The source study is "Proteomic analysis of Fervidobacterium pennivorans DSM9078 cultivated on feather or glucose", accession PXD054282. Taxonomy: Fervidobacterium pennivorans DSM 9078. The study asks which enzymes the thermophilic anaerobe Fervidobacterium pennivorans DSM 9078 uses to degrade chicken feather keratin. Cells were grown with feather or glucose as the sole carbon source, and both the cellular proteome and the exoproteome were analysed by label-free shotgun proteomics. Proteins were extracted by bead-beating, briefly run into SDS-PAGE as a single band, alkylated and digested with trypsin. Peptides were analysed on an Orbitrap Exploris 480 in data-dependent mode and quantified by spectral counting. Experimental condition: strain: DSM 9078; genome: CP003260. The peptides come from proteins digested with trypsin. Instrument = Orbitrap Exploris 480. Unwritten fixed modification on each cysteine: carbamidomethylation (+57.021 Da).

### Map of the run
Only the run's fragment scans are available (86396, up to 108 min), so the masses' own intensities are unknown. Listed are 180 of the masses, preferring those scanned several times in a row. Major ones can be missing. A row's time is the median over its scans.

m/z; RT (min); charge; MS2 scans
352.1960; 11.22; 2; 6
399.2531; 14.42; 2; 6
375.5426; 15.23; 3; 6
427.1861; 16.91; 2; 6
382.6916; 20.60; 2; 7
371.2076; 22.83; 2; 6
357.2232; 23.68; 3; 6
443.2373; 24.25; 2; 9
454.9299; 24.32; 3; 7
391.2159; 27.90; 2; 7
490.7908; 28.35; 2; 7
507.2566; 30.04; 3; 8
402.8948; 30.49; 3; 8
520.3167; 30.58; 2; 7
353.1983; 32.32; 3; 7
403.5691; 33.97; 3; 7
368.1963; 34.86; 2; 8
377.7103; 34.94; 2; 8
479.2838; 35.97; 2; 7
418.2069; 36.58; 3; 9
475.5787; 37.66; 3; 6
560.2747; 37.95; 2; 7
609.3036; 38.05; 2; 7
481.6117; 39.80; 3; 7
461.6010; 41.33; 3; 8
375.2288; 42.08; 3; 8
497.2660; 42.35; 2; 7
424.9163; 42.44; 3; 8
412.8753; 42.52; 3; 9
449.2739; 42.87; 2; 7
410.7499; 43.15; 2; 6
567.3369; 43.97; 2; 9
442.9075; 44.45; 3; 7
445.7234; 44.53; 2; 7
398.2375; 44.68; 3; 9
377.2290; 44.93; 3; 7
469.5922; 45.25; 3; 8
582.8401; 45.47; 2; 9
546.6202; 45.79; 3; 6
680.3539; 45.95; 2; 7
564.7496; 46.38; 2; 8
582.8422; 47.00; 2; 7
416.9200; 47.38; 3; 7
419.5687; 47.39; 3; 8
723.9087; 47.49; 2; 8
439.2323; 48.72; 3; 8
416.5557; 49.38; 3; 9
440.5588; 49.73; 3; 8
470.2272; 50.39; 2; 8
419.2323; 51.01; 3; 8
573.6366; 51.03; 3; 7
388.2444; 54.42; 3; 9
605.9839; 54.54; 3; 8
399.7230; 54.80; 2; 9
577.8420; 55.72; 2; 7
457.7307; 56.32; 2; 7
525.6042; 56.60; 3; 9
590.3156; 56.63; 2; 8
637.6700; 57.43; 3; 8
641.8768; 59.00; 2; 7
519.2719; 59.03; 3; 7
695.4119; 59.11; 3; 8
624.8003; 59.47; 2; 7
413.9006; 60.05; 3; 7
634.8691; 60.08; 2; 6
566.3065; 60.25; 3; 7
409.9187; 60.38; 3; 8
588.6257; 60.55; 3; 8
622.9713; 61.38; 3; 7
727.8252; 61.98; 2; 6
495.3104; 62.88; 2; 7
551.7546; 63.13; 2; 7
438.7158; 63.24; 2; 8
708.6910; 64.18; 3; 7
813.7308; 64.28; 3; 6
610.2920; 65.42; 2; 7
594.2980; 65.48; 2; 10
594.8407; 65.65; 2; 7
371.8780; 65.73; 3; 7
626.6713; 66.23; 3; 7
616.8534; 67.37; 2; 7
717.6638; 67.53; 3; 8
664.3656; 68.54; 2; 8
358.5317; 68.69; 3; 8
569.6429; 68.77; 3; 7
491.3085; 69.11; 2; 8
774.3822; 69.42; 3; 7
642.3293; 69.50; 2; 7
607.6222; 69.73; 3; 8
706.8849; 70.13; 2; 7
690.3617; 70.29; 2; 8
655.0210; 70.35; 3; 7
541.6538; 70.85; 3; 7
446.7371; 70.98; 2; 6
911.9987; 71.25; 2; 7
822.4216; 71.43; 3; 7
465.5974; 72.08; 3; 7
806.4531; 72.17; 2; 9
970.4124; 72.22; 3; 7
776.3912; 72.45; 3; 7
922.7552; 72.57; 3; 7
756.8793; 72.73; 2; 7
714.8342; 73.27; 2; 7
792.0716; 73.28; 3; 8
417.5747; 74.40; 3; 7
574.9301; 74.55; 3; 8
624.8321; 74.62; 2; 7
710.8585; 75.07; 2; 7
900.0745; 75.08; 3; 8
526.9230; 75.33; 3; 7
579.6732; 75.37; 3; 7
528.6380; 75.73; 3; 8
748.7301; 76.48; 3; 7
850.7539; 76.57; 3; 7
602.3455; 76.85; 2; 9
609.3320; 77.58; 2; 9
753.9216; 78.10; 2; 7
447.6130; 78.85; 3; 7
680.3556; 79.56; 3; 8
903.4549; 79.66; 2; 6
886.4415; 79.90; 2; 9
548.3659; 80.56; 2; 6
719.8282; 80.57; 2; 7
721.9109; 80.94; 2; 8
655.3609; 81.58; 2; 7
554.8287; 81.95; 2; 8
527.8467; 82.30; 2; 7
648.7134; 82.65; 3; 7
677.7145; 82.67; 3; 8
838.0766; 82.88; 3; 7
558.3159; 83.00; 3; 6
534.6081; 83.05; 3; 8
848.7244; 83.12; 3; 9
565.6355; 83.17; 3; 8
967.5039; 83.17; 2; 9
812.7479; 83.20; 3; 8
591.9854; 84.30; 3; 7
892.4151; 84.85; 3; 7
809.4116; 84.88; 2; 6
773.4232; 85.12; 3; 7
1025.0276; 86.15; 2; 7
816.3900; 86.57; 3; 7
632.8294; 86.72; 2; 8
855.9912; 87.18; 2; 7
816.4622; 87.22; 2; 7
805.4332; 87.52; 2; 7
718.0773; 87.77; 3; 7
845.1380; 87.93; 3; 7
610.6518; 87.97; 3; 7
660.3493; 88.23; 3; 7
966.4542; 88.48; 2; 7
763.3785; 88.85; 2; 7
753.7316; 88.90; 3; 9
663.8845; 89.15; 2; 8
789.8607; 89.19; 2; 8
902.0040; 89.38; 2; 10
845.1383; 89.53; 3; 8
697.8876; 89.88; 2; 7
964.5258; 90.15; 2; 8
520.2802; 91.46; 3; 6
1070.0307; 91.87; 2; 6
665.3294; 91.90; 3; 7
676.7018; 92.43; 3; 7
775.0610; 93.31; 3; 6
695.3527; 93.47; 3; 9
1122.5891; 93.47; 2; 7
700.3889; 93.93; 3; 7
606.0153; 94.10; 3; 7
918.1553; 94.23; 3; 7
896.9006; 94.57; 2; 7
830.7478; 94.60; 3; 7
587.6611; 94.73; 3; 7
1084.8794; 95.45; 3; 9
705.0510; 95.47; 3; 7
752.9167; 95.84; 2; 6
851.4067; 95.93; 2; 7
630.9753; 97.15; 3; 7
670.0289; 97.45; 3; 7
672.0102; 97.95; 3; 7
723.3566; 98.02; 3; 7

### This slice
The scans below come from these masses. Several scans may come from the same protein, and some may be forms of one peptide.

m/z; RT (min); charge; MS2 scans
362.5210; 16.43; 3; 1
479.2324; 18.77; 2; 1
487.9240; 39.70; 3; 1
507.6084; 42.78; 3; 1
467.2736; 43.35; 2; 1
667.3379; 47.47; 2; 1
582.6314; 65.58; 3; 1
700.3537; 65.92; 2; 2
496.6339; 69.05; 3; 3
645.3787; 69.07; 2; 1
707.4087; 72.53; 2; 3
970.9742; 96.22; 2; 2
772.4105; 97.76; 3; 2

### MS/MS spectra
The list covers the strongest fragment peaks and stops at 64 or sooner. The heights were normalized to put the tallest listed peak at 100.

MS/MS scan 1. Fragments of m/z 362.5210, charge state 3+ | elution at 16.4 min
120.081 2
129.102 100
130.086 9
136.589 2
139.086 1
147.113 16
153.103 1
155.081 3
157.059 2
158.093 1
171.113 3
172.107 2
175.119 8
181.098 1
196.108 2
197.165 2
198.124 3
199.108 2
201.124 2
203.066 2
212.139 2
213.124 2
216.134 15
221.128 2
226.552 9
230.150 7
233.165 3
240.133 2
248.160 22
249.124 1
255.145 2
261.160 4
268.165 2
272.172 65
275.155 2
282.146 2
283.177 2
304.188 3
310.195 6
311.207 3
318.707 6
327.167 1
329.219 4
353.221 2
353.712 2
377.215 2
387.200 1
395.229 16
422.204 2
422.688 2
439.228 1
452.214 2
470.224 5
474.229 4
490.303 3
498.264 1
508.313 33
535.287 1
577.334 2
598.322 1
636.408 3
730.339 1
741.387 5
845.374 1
Explained peaks: none
Candidate sequences: no reliable match

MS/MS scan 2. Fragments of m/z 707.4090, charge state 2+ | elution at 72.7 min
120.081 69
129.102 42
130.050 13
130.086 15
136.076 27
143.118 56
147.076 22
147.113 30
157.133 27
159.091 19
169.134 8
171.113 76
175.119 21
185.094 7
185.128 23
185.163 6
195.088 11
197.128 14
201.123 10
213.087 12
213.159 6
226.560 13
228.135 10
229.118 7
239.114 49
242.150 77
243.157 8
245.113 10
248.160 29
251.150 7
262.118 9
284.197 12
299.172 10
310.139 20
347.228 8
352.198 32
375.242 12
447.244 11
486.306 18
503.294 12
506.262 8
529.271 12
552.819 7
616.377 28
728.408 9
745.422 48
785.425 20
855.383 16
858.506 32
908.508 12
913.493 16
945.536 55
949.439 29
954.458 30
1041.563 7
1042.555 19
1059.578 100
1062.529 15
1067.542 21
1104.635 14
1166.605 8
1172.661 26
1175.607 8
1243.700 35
Explained peaks: y(9) at 1059.578 | b(3) at 242.150 | b(2) at 171.113 | a(2) at 143.118 | y(8) at 945.536 | y(6) at 745.422 | y(11) at 1243.700 | y(7) at 858.506 | y(5) at 616.377 | AL-CO internal at 157.133 | y(10) at 1172.661 | AL internal at 185.128 | y(1) at 175.119 | y(9)-NH3 at 1042.555 | y(4) at 503.294 | SL internal at 201.123 | ALN internal at 299.172 | LN internal at 228.135 | y(9)-H2O at 1041.563
Candidate sequences:
1. AVALNSLELQSLR, probability 99%
Protein: Carbohydrate ABC transporter membrane protein 2, CUT1 family (Ferpe_0195, H9UA03)
Another precursor seems to contribute: LGILSGM[+15.9949]PDGTFQGNQPLTR [z=3] - b(3) at 284.197 | y(4) at 486.306 | y(6) at 728.408 | b(8) at 785.425

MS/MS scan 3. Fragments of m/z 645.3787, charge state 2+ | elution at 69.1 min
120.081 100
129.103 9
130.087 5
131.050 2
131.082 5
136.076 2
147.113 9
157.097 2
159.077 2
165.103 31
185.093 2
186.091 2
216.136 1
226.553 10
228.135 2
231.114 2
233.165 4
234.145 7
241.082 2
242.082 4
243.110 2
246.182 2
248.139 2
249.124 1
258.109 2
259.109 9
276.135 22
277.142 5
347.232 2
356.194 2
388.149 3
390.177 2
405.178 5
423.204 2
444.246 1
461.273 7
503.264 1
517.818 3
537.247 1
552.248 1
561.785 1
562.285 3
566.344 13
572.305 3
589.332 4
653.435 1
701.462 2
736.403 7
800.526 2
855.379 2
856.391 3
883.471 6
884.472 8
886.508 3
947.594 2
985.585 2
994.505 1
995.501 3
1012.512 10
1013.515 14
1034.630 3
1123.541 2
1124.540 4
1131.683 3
Explained peaks: imm. F at 120.081 | y(10) 2+ at 566.344 | y(1)-H2O at 129.103 | y(1) at 147.113 | a(2) at 131.082 | y(1)-NH3 at 130.087 | y(9) at 1034.630 | y(10) at 1131.683 | y(9) 2+ at 517.818 | y(2) at 246.182 | b(2) at 159.077 | y(7) at 800.526 | y(8) at 947.594 | y(6) at 701.462 | a(3) at 228.135
Candidate sequences:
1. SAPSFVKDVLVK, probability 99%
Protein: Carbohydrate ABC transporter membrane protein 2, CUT1 family (Ferpe_0195, H9UA03)

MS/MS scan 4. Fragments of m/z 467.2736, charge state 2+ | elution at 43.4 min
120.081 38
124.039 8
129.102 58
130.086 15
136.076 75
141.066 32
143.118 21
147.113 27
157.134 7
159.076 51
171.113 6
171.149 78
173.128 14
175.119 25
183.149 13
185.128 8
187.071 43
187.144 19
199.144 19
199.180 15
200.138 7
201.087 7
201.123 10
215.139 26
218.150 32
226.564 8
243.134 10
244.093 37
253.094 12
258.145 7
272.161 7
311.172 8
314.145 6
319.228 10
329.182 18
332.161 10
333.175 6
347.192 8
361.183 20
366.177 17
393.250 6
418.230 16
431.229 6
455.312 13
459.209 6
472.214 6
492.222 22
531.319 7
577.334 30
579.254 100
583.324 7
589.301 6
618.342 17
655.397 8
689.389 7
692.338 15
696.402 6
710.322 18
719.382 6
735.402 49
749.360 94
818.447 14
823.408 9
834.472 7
Explained peaks: a(2) at 171.149 | y(1)-H2O at 129.102 | y(7) at 735.402 | imm. F at 120.081 | y(5) at 577.334 | y(1) at 147.113 | b(2) at 199.144 | y(1)-NH3 at 130.086 | PSF internal at 332.161 | y(8) at 834.472 | VSA internal at 258.145 | PSFV internal at 431.229 | y(3) at 393.250
Candidate sequences:
1. VVSAPSFVK, probability 99%
Protein: Carbohydrate ABC transporter membrane protein 2, CUT1 family (Ferpe_0195, H9UA03)

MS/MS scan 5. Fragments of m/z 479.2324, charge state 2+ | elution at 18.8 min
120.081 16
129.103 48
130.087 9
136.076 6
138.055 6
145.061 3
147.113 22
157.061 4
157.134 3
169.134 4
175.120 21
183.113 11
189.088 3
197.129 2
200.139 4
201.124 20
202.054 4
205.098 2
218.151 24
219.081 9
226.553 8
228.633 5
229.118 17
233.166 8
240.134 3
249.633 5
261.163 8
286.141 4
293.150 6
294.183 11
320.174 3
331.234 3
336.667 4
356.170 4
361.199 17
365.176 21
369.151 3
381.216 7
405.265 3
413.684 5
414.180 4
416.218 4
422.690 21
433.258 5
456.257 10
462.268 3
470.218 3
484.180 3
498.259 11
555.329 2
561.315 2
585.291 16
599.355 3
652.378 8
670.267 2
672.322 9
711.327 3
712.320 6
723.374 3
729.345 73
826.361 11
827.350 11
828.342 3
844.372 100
Explained peaks: y(7) at 844.372 | y(6) at 729.345 | y(7) 2+ at 422.690 | y(1) at 175.120 | y(6) 2+ at 365.176 | a(2) at 201.124 | y(2) at 361.199 | b(2) at 229.118 | y(4) at 585.291 | y(7)-H2O at 826.361 | y(7)-NH3 at 827.350 | y(3) at 498.259 | y(5) at 672.322 | y(4) 2+ at 293.150 | y(6)-NH3 at 712.320 | y(7)-H2O 2+ at 413.684 | y(6)-H2O 2+ at 356.170 | y(5) 2+ at 336.667 | b(3) at 286.141 | y(7)-NH3 2+ at 414.180 | GSSH internal at 369.151 | GS internal at 145.061
Candidate sequences:
1. IDGSSHWR, probability 99%
Protein: Carbohydrate ABC transporter membrane protein 2, CUT1 family (Ferpe_0195, H9UA03)

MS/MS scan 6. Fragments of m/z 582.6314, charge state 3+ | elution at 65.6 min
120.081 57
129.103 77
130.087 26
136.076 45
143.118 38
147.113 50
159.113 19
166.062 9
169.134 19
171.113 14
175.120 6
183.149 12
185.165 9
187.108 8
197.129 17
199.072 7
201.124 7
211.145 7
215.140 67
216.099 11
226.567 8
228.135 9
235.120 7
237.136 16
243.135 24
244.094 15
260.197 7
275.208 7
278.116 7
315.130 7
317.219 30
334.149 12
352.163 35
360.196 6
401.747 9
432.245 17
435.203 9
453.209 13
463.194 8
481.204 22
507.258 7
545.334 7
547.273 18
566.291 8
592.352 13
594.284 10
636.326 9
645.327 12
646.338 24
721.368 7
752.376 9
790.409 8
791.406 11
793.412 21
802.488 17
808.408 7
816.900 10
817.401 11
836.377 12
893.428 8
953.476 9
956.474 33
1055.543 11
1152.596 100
Explained peaks: y(10) at 1152.596 | y(1)-H2O at 129.103 | a(2) at 215.140 | imm. F at 120.081 | y(1) at 147.113 | imm. Y at 136.076 | GI-CO internal at 143.118 | DVH internal at 352.163 | y(8) at 956.474 | y(3) at 317.219 | y(1)-NH3 at 130.087 | y(6) at 646.338 | b(2) at 243.135 | EDVH internal at 481.204 | y(7) at 793.412 | PV-CO internal at 169.134 | y(3) 2+ at 159.113 | y(5) at 547.273 | y(4) at 432.245 | PV internal at 197.129 | VH internal at 237.136 | GI internal at 171.113 | y(11) 2+ at 645.327 | y(14) 2+ isotope at 817.401 | y(9) at 1055.543 | b(5) at 594.284 | y(14) 2+ at 816.900 | y(13) 2+ at 752.376 | y(11)-H2O 2+ at 636.326 | b(8) at 953.476 | a(5) at 566.291 | b(7) at 790.409 | y(2) at 260.197 | PVYF internal at 507.258 | HP internal at 235.120
Candidate sequences:
1. LEDVHPVYFVDDGIK, probability 99%
Protein: Carbohydrate ABC transporter membrane protein 2, CUT1 family (Ferpe_0195, H9UA03)

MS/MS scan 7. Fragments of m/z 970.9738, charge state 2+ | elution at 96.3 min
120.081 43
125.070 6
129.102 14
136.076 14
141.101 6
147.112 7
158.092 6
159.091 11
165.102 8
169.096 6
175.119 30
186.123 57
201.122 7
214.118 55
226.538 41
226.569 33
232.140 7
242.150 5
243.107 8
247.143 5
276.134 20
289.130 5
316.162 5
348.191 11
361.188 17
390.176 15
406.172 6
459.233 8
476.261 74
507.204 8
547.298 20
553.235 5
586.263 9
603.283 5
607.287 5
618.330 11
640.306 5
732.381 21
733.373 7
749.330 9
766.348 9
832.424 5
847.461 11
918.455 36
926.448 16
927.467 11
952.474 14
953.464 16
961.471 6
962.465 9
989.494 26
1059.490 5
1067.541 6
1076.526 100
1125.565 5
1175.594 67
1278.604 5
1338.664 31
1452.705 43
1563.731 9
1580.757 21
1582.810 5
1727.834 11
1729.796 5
Explained peaks: y(10) at 1076.526 | y(4) at 476.261 | y(11) at 1175.594 | a(2) at 186.123 | b(2) at 214.118 | y(13) at 1452.705 | imm. F at 120.081 | y(8) at 918.455 | y(12) at 1338.664 | y(1) at 175.119 | y(9) at 989.494 | y(14) at 1580.757 | y(7) at 732.381 | y(5) at 547.298 | FQ internal at 276.134 | b(3) at 361.188 | FQN internal at 390.176 | imm. Y at 136.076 | imm. W at 159.091 | y(15) at 1727.834 | y(6) at 618.330 | b(6) at 766.348 | b(5)-NH3 at 586.263 | prec-NH3 2+ at 962.465 | y(14)-NH3 at 1563.731 | b(6)-NH3 at 749.330 | QN internal at 243.107 | y(4)-NH3 at 459.233 | y(2) at 232.140 | QNY internal at 406.172 | AP-CO internal at 141.101 | AP internal at 169.096 | y(1)-NH3 at 158.092 | b(5) at 603.283 | y(10)-NH3 at 1059.490 | VF internal at 247.143
Candidate sequences:
1. NVFQNYVSAWNAAPFGR, probability 99%
Protein: Carbohydrate ABC transporter membrane protein 2, CUT1 family (Ferpe_0195, H9UA03)

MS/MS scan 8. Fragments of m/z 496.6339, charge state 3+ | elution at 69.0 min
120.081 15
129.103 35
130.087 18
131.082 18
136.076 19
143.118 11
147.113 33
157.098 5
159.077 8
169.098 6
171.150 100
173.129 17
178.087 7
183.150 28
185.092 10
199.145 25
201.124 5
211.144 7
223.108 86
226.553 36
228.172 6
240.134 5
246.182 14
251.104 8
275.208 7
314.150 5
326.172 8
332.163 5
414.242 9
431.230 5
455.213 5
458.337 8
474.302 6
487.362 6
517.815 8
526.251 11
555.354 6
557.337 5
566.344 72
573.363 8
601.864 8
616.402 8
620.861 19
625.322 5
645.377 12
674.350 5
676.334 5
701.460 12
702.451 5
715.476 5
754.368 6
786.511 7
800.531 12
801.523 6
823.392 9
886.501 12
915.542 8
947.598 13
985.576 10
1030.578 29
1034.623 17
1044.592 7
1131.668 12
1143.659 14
Against scan 3, this peptide measures about 198.14 Da heavier. The peaks in common include scan 3's y(2), y(6), y(7), y(8), y(9), y(9) 2+, y(10) and y(10) 2+.
Explained peaks: a(2) at 171.150 | y(10) 2+ at 566.344 | y(1)-H2O at 129.103 | y(1) at 147.113 | b(2) at 199.145 | SA-CO internal at 131.082 | y(1)-NH3 at 130.087 | y(9) at 1034.623 | imm. F at 120.081 | y(2) at 246.182 | y(8) at 947.598 | y(10) at 1131.668 | y(6) at 701.460 | y(12) 2+ at 645.377 | y(7) at 800.531 | PS internal at 185.092 | y(11) 2+ at 601.864 | y(9) 2+ at 517.815 | y(5) at 573.363 | SA internal at 159.077 | y(4) at 458.337 | b(9) at 915.542 | AP internal at 169.098 | y(8) 2+ at 474.302 | y(5)-H2O at 555.354 | y(2)-H2O at 228.172 | PSF internal at 332.163 | PS-CO internal at 157.098 | y(10)-H2O 2+ at 557.337 | PSFV internal at 431.230 | PSFVKD internal at 674.350 | PSF-H2O internal at 314.150
Candidate sequences:
1. VVSAPSFVKDVLVK, probability 99%
Protein: Carbohydrate ABC transporter membrane protein 2, CUT1 family (Ferpe_0195, H9UA03)
Another precursor seems to contribute: SYPLDEAVELVKK [z=3] - b(2) at 251.104 | y(2) at 275.208 | y(4) at 487.362 | y(5) at 616.402 | y(6) at 715.476 | y(7) at 786.511 | y(9) at 1030.578 | y(10) at 1143.659

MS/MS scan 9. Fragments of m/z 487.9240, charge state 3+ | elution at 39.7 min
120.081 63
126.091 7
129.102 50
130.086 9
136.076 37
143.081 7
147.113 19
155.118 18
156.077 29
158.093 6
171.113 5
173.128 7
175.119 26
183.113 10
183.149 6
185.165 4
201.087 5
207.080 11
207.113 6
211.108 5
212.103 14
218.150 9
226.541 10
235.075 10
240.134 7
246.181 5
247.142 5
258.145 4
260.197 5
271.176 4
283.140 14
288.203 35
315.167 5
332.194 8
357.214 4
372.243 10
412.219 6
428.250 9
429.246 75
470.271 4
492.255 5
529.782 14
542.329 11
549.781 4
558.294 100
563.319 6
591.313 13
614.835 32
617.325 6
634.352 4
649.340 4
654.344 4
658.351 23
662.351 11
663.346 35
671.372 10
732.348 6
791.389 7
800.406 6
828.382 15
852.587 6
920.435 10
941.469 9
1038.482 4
Explained peaks: y(4) at 429.246 | y(1)-H2O at 129.102 | imm. Y at 136.076 | y(1) at 147.113 | PNA internal at 283.140 | b(5) at 591.313 | b(6) at 662.351 | y(5) at 542.329 | y(6) at 671.372 | b(8) at 920.435 | y(1)-NH3 at 130.086 | b(4) at 428.250 | y(2) at 218.150 | y(3) at 332.194 | b(7) at 791.389 | a(5) at 563.319 | y(4)-NH3 at 412.219 | y(3)-NH3 at 315.167 | a(6) at 634.352 | b(3) at 357.214 | y(6)-NH3 at 654.344
Candidate sequences:
1. KLDAYAEEIPNAK, probability 99%
Protein: Carbohydrate ABC transporter membrane protein 2, CUT1 family (Ferpe_0195, H9UA03)

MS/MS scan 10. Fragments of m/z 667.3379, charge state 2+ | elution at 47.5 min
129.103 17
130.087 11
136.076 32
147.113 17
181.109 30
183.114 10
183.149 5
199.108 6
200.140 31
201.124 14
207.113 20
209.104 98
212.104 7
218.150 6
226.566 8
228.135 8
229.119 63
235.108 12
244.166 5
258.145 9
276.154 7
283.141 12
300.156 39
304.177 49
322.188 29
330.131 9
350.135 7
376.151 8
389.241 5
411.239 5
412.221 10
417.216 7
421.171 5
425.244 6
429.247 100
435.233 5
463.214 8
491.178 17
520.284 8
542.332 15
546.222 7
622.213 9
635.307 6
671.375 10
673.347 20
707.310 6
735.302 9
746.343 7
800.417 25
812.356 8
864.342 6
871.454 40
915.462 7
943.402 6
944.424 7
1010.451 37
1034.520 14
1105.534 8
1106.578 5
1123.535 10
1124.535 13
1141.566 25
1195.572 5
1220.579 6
Compared with scan 9, this peptide measures about 128.09 Da lighter. The peaks in common include scan 9's y(1), y(2), y(4), y(5) and y(6). Moved by the same mass: scan 9's b(3) to 229.119 (b(2) here), b(4) to 300.156 (b(3) here).
Explained peaks: y(4) at 429.247 | b(2) at 229.119 | y(8) at 871.454 | b(3) at 300.156 | imm. Y at 136.076 | y(2)-H2O at 200.140 | y(7) at 800.417 | y(1)-H2O at 129.103 | y(1) at 147.113 | y(5) at 542.332 | y(9) at 1034.520 | a(2) at 201.124 | PNA internal at 283.141 | y(1)-NH3 at 130.087 | y(6) at 671.375 | y(4)-NH3 at 412.221 | AEE internal at 330.131 | DAY internal at 350.135 | y(2) at 218.150 | y(11) at 1220.579 | DAYA internal at 421.171 | y(4)-H2O at 411.239
Candidate sequences:
1. LDAYAEEIPNAK, probability 99%
Protein: Carbohydrate ABC transporter membrane protein 2, CUT1 family (Ferpe_0195, H9UA03)

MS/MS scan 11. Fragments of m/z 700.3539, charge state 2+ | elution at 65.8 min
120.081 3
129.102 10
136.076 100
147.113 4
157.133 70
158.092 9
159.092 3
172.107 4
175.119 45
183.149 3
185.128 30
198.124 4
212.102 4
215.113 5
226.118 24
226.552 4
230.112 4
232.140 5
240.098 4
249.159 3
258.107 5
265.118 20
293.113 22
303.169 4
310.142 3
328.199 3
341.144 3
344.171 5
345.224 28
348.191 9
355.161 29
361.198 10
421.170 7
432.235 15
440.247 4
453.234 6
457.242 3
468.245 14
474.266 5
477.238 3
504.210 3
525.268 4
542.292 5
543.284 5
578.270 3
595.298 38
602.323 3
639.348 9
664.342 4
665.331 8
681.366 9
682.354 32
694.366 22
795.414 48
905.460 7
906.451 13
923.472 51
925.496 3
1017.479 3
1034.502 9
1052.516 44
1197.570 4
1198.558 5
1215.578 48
Explained peaks: imm. Y at 136.076 | a(2) at 157.133 | y(7) at 923.472 | y(9) at 1215.578 | y(6) at 795.414 | y(1) at 175.119 | y(8) at 1052.516 | y(4) at 595.298 | b(2) at 185.128 | YE internal at 293.113 | y(5) at 694.366 | YE-CO internal at 265.118 | y(3) at 432.235 | y(7)-NH3 at 906.451 | y(2) at 361.198 | b(3) at 348.191 | y(8)-H2O at 1034.502 | y(1)-NH3 at 158.092 | y(7)-H2O at 905.460 | YEQ internal at 421.170 | y(7)-H2O 2+ at 453.234 | y(2)-NH3 at 344.171 | y(9)-NH3 at 1198.558 | EQ internal at 258.107 | EQ-H2O internal at 240.098 | QT-H2O internal at 212.102 | y(9)-H2O at 1197.570 | QT internal at 230.112 | imm. W at 159.092 | y(4)-NH3 at 578.270 | b(4) at 477.238
Candidate sequences:
1. AIYEQTVYAWR, probability 99%
Protein: Carbohydrate ABC transporter membrane protein 2, CUT1 family (Ferpe_0195, H9UA03)

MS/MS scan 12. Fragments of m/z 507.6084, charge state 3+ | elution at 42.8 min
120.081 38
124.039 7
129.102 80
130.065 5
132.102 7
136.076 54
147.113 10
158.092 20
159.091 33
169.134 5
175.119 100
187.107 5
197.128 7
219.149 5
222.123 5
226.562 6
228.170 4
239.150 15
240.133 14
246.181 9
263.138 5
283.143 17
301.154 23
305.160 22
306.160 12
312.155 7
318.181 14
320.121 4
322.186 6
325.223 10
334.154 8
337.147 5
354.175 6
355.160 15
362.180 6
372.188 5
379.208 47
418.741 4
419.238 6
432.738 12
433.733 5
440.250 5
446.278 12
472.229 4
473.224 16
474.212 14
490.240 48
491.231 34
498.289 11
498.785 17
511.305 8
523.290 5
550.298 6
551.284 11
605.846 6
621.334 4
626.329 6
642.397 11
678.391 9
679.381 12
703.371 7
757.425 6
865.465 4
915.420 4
Explained peaks: y(1)-H2O at 129.102 | imm. Y at 136.076 | imm. F at 120.081 | a(2) at 283.143 | y(9) 2+ at 498.785 | y(12) 2+ at 679.381 | y(1) at 147.113 | y(2) at 246.181 | y(11) 2+ at 605.846 | y(2)-H2O at 228.170
Candidate sequences:
1. YFVDDGIKTVHVK, probability 55%
2. none of these, probability 45%
Protein: Carbohydrate ABC transporter membrane protein 2, CUT1 family (Ferpe_0195, H9UA03), if the peptide is right

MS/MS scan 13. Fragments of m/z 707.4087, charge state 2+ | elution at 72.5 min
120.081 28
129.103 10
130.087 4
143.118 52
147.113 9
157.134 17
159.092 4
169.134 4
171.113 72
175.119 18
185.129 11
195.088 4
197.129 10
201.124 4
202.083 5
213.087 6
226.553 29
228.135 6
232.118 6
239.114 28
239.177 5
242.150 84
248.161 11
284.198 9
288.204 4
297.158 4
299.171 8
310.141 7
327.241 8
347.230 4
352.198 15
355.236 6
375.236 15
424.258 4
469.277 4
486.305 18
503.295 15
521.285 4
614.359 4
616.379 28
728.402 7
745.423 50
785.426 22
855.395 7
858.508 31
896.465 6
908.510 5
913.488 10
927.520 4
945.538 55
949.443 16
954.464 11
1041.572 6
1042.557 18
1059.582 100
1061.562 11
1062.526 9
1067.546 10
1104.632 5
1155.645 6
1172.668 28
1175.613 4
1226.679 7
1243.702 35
Same precursor as scan 2 and at about the same time. Recurring here: that scan's y(4), y(5), y(6), y(7), y(8), y(9), y(10) and y(11).
Explained peaks: y(9) at 1059.582 | b(3) at 242.150 | b(2) at 171.113 | y(8) at 945.538 | a(2) at 143.118 | y(6) at 745.423 | y(11) at 1243.702 | y(7) at 858.508 | y(5) at 616.379 | y(10) at 1172.668 | y(9)-NH3 at 1042.557 | y(1) at 175.119 | AL-CO internal at 157.134 | y(4) at 503.295 | y(3) at 375.236 | AL internal at 185.129 | a(4) at 327.241 | ALN internal at 299.171 | y(11)-NH3 at 1226.679 | y(6)-NH3 at 728.402 | y(10)-NH3 at 1155.645 | y(9)-H2O at 1041.572 | LN internal at 228.135 | b(4) at 355.236 | NS internal at 202.083 | y(8)-H2O at 927.520 | b(5) at 469.277 | y(9)-H2O 2+ at 521.285 | y(2) at 288.204 | SL internal at 201.124
Candidate sequences:
1. AVALNSLELQSLR, probability 99%
Protein: Carbohydrate ABC transporter membrane protein 2, CUT1 family (Ferpe_0195, H9UA03)
Another precursor seems to contribute: LGILSGM[+15.9949]PDGTFQGNQPLTR [z=3] - b(3) at 284.198 | y(4) at 486.305 | y(5) at 614.359 | b(8) at 785.426 | y(8) at 913.488

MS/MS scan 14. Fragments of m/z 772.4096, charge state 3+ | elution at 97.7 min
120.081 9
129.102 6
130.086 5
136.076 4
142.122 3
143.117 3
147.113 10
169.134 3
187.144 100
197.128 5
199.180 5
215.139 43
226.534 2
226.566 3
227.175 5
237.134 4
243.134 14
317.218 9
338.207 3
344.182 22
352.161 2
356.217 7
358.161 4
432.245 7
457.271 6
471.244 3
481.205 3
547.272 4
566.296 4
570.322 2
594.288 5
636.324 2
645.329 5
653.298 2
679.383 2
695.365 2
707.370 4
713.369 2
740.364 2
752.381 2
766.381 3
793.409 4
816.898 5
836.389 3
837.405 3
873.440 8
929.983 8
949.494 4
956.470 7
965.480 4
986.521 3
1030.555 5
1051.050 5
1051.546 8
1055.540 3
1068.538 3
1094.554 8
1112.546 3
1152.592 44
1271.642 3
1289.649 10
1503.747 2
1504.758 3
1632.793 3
Compared with scan 6, this peptide measures about 569.33 Da heavier. Shared peaks include that scan's y(5), y(7), y(8), y(9), y(10), y(11) 2+, y(13) 2+ and y(14) 2+.
Explained peaks: a(2) at 187.144 | y(10) at 1152.592 | b(2) at 215.139 | b(3) at 344.182 | IE internal at 243.134 | y(1) at 147.113 | y(11) at 1289.649 | imm. F at 120.081 | y(3) at 317.218 | y(16) 2+ at 929.983 | y(15) 2+ at 873.440 | y(18) 2+ isotope at 1051.546 | y(4) at 432.245 | IEI internal at 356.217 | y(8) at 956.470 | y(1)-H2O at 129.102 | y(18) 2+ at 1051.050 | IL internal at 227.175 | y(11) 2+ at 645.329 | y(1)-NH3 at 130.086 | b(2)-H2O at 197.128 | IL-CO internal at 199.180 | y(14) 2+ at 816.898 | LED internal at 358.161 | VH internal at 237.134 | imm. Y at 136.076 | y(5) at 547.272 | y(7) at 793.409 | LLED internal at 471.244 | y(17) 2+ at 986.521 | y(9) at 1055.540 | y(11)-H2O at 1271.642 | y(14) at 1632.793 | y(13) isotope at 1504.758 | EDVH internal at 481.205 | IEI-H2O internal at 338.207 | y(13) 2+ at 752.381 | y(13) at 1503.747 | y(11)-H2O 2+ at 636.324 | DVH internal at 352.161
Candidate sequences:
1. TIEILLEDVHPVYFVDDGIK, probability 99%
Protein: Carbohydrate ABC transporter membrane protein 2, CUT1 family (Ferpe_0195, H9UA03)

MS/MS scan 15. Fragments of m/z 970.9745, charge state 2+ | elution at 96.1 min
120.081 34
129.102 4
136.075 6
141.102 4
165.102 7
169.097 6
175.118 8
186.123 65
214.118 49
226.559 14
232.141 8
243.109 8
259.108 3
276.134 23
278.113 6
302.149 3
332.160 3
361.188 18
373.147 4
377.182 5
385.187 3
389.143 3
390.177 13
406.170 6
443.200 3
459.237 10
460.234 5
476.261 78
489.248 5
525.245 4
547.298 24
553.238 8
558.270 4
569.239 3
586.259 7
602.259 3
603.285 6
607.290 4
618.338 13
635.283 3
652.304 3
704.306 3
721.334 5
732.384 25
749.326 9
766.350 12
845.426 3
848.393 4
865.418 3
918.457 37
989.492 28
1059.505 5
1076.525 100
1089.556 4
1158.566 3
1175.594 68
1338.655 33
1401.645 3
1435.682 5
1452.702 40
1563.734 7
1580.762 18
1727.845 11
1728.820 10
Same precursor as scan 7 and at about the same time. Shared peaks include scan 7's y(8), y(9), y(10), y(11), y(12), y(13), y(14) and y(15).
Explained peaks: y(10) at 1076.525 | y(4) at 476.261 | y(11) at 1175.594 | a(2) at 186.123 | b(2) at 214.118 | y(13) at 1452.702 | y(8) at 918.457 | imm. F at 120.081 | y(12) at 1338.655 | y(9) at 989.492 | y(7) at 732.384 | y(5) at 547.298 | FQ internal at 276.134 | b(3) at 361.188 | y(14) at 1580.762 | FQN internal at 390.177 | y(6) at 618.338 | b(6) at 766.350 | y(15) at 1727.845 | y(4)-NH3 at 459.237 | b(6)-NH3 at 749.326 | y(1) at 175.118 | y(2) at 232.141 | QN internal at 243.109 | FQNY internal at 553.238 | y(14)-NH3 at 1563.734 | b(5)-NH3 at 586.259 | b(5) at 603.285 | QNY internal at 406.170 | AP internal at 169.097 | NY internal at 278.113 | imm. Y at 136.075 | y(13)-NH3 at 1435.682 | NYV internal at 377.182 | y(10)-NH3 at 1059.505 | b(4) at 489.248 | AP-CO internal at 141.102 | b(7)-NH3 at 848.393 | y(11)-NH3 at 1158.566 | PFG internal at 302.149 | b(7) at 865.418 | AWNA internal at 443.200
Candidate sequences:
1. NVFQNYVSAWNAAPFGR, probability 99%
Protein: Carbohydrate ABC transporter membrane protein 2, CUT1 family (Ferpe_0195, H9UA03)

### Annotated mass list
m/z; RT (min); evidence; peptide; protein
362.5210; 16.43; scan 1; unknown; -
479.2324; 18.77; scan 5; IDGSSHWR; Carbohydrate ABC transporter membrane protein 2, CUT1 family (H9UA03)
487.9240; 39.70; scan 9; KLDAYAEEIPNAK; Carbohydrate ABC transporter membrane protein 2, CUT1 family (H9UA03)
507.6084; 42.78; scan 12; YFVDDGIKTVHVK (uncertain); Carbohydrate ABC transporter membrane protein 2, CUT1 family (H9UA03), if the peptide is right
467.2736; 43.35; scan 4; VVSAPSFVK; Carbohydrate ABC transporter membrane protein 2, CUT1 family (H9UA03)
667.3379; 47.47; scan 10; LDAYAEEIPNAK; Carbohydrate ABC transporter membrane protein 2, CUT1 family (H9UA03)
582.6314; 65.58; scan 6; LEDVHPVYFVDDGIK; Carbohydrate ABC transporter membrane protein 2, CUT1 family (H9UA03)
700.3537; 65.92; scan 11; AIYEQTVYAWR; Carbohydrate ABC transporter membrane protein 2, CUT1 family (H9UA03)
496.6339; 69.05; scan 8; VVSAPSFVKDVLVK; Carbohydrate ABC transporter membrane protein 2, CUT1 family (H9UA03)
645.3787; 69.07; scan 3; SAPSFVKDVLVK; Carbohydrate ABC transporter membrane protein 2, CUT1 family (H9UA03)
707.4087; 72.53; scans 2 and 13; AVALNSLELQSLR; Carbohydrate ABC transporter membrane protein 2, CUT1 family (H9UA03)
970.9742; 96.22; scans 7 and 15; NVFQNYVSAWNAAPFGR; Carbohydrate ABC transporter membrane protein 2, CUT1 family (H9UA03)
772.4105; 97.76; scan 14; TIEILLEDVHPVYFVDDGIK; Carbohydrate ABC transporter membrane protein 2, CUT1 family (H9UA03)

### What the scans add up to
- Scans 2, 3, 4, 5, 6, 7, 8, 9, 10, 11, 13, 14 and 15: 11 peptides of Carbohydrate ABC transporter membrane protein 2, CUT1 family (Ferpe_0195, H9UA03). These scans cover residues 407-419, 424-461, 465-484, 498-514 and 618-625 of its 719 residues. Scan 12 may belong here too.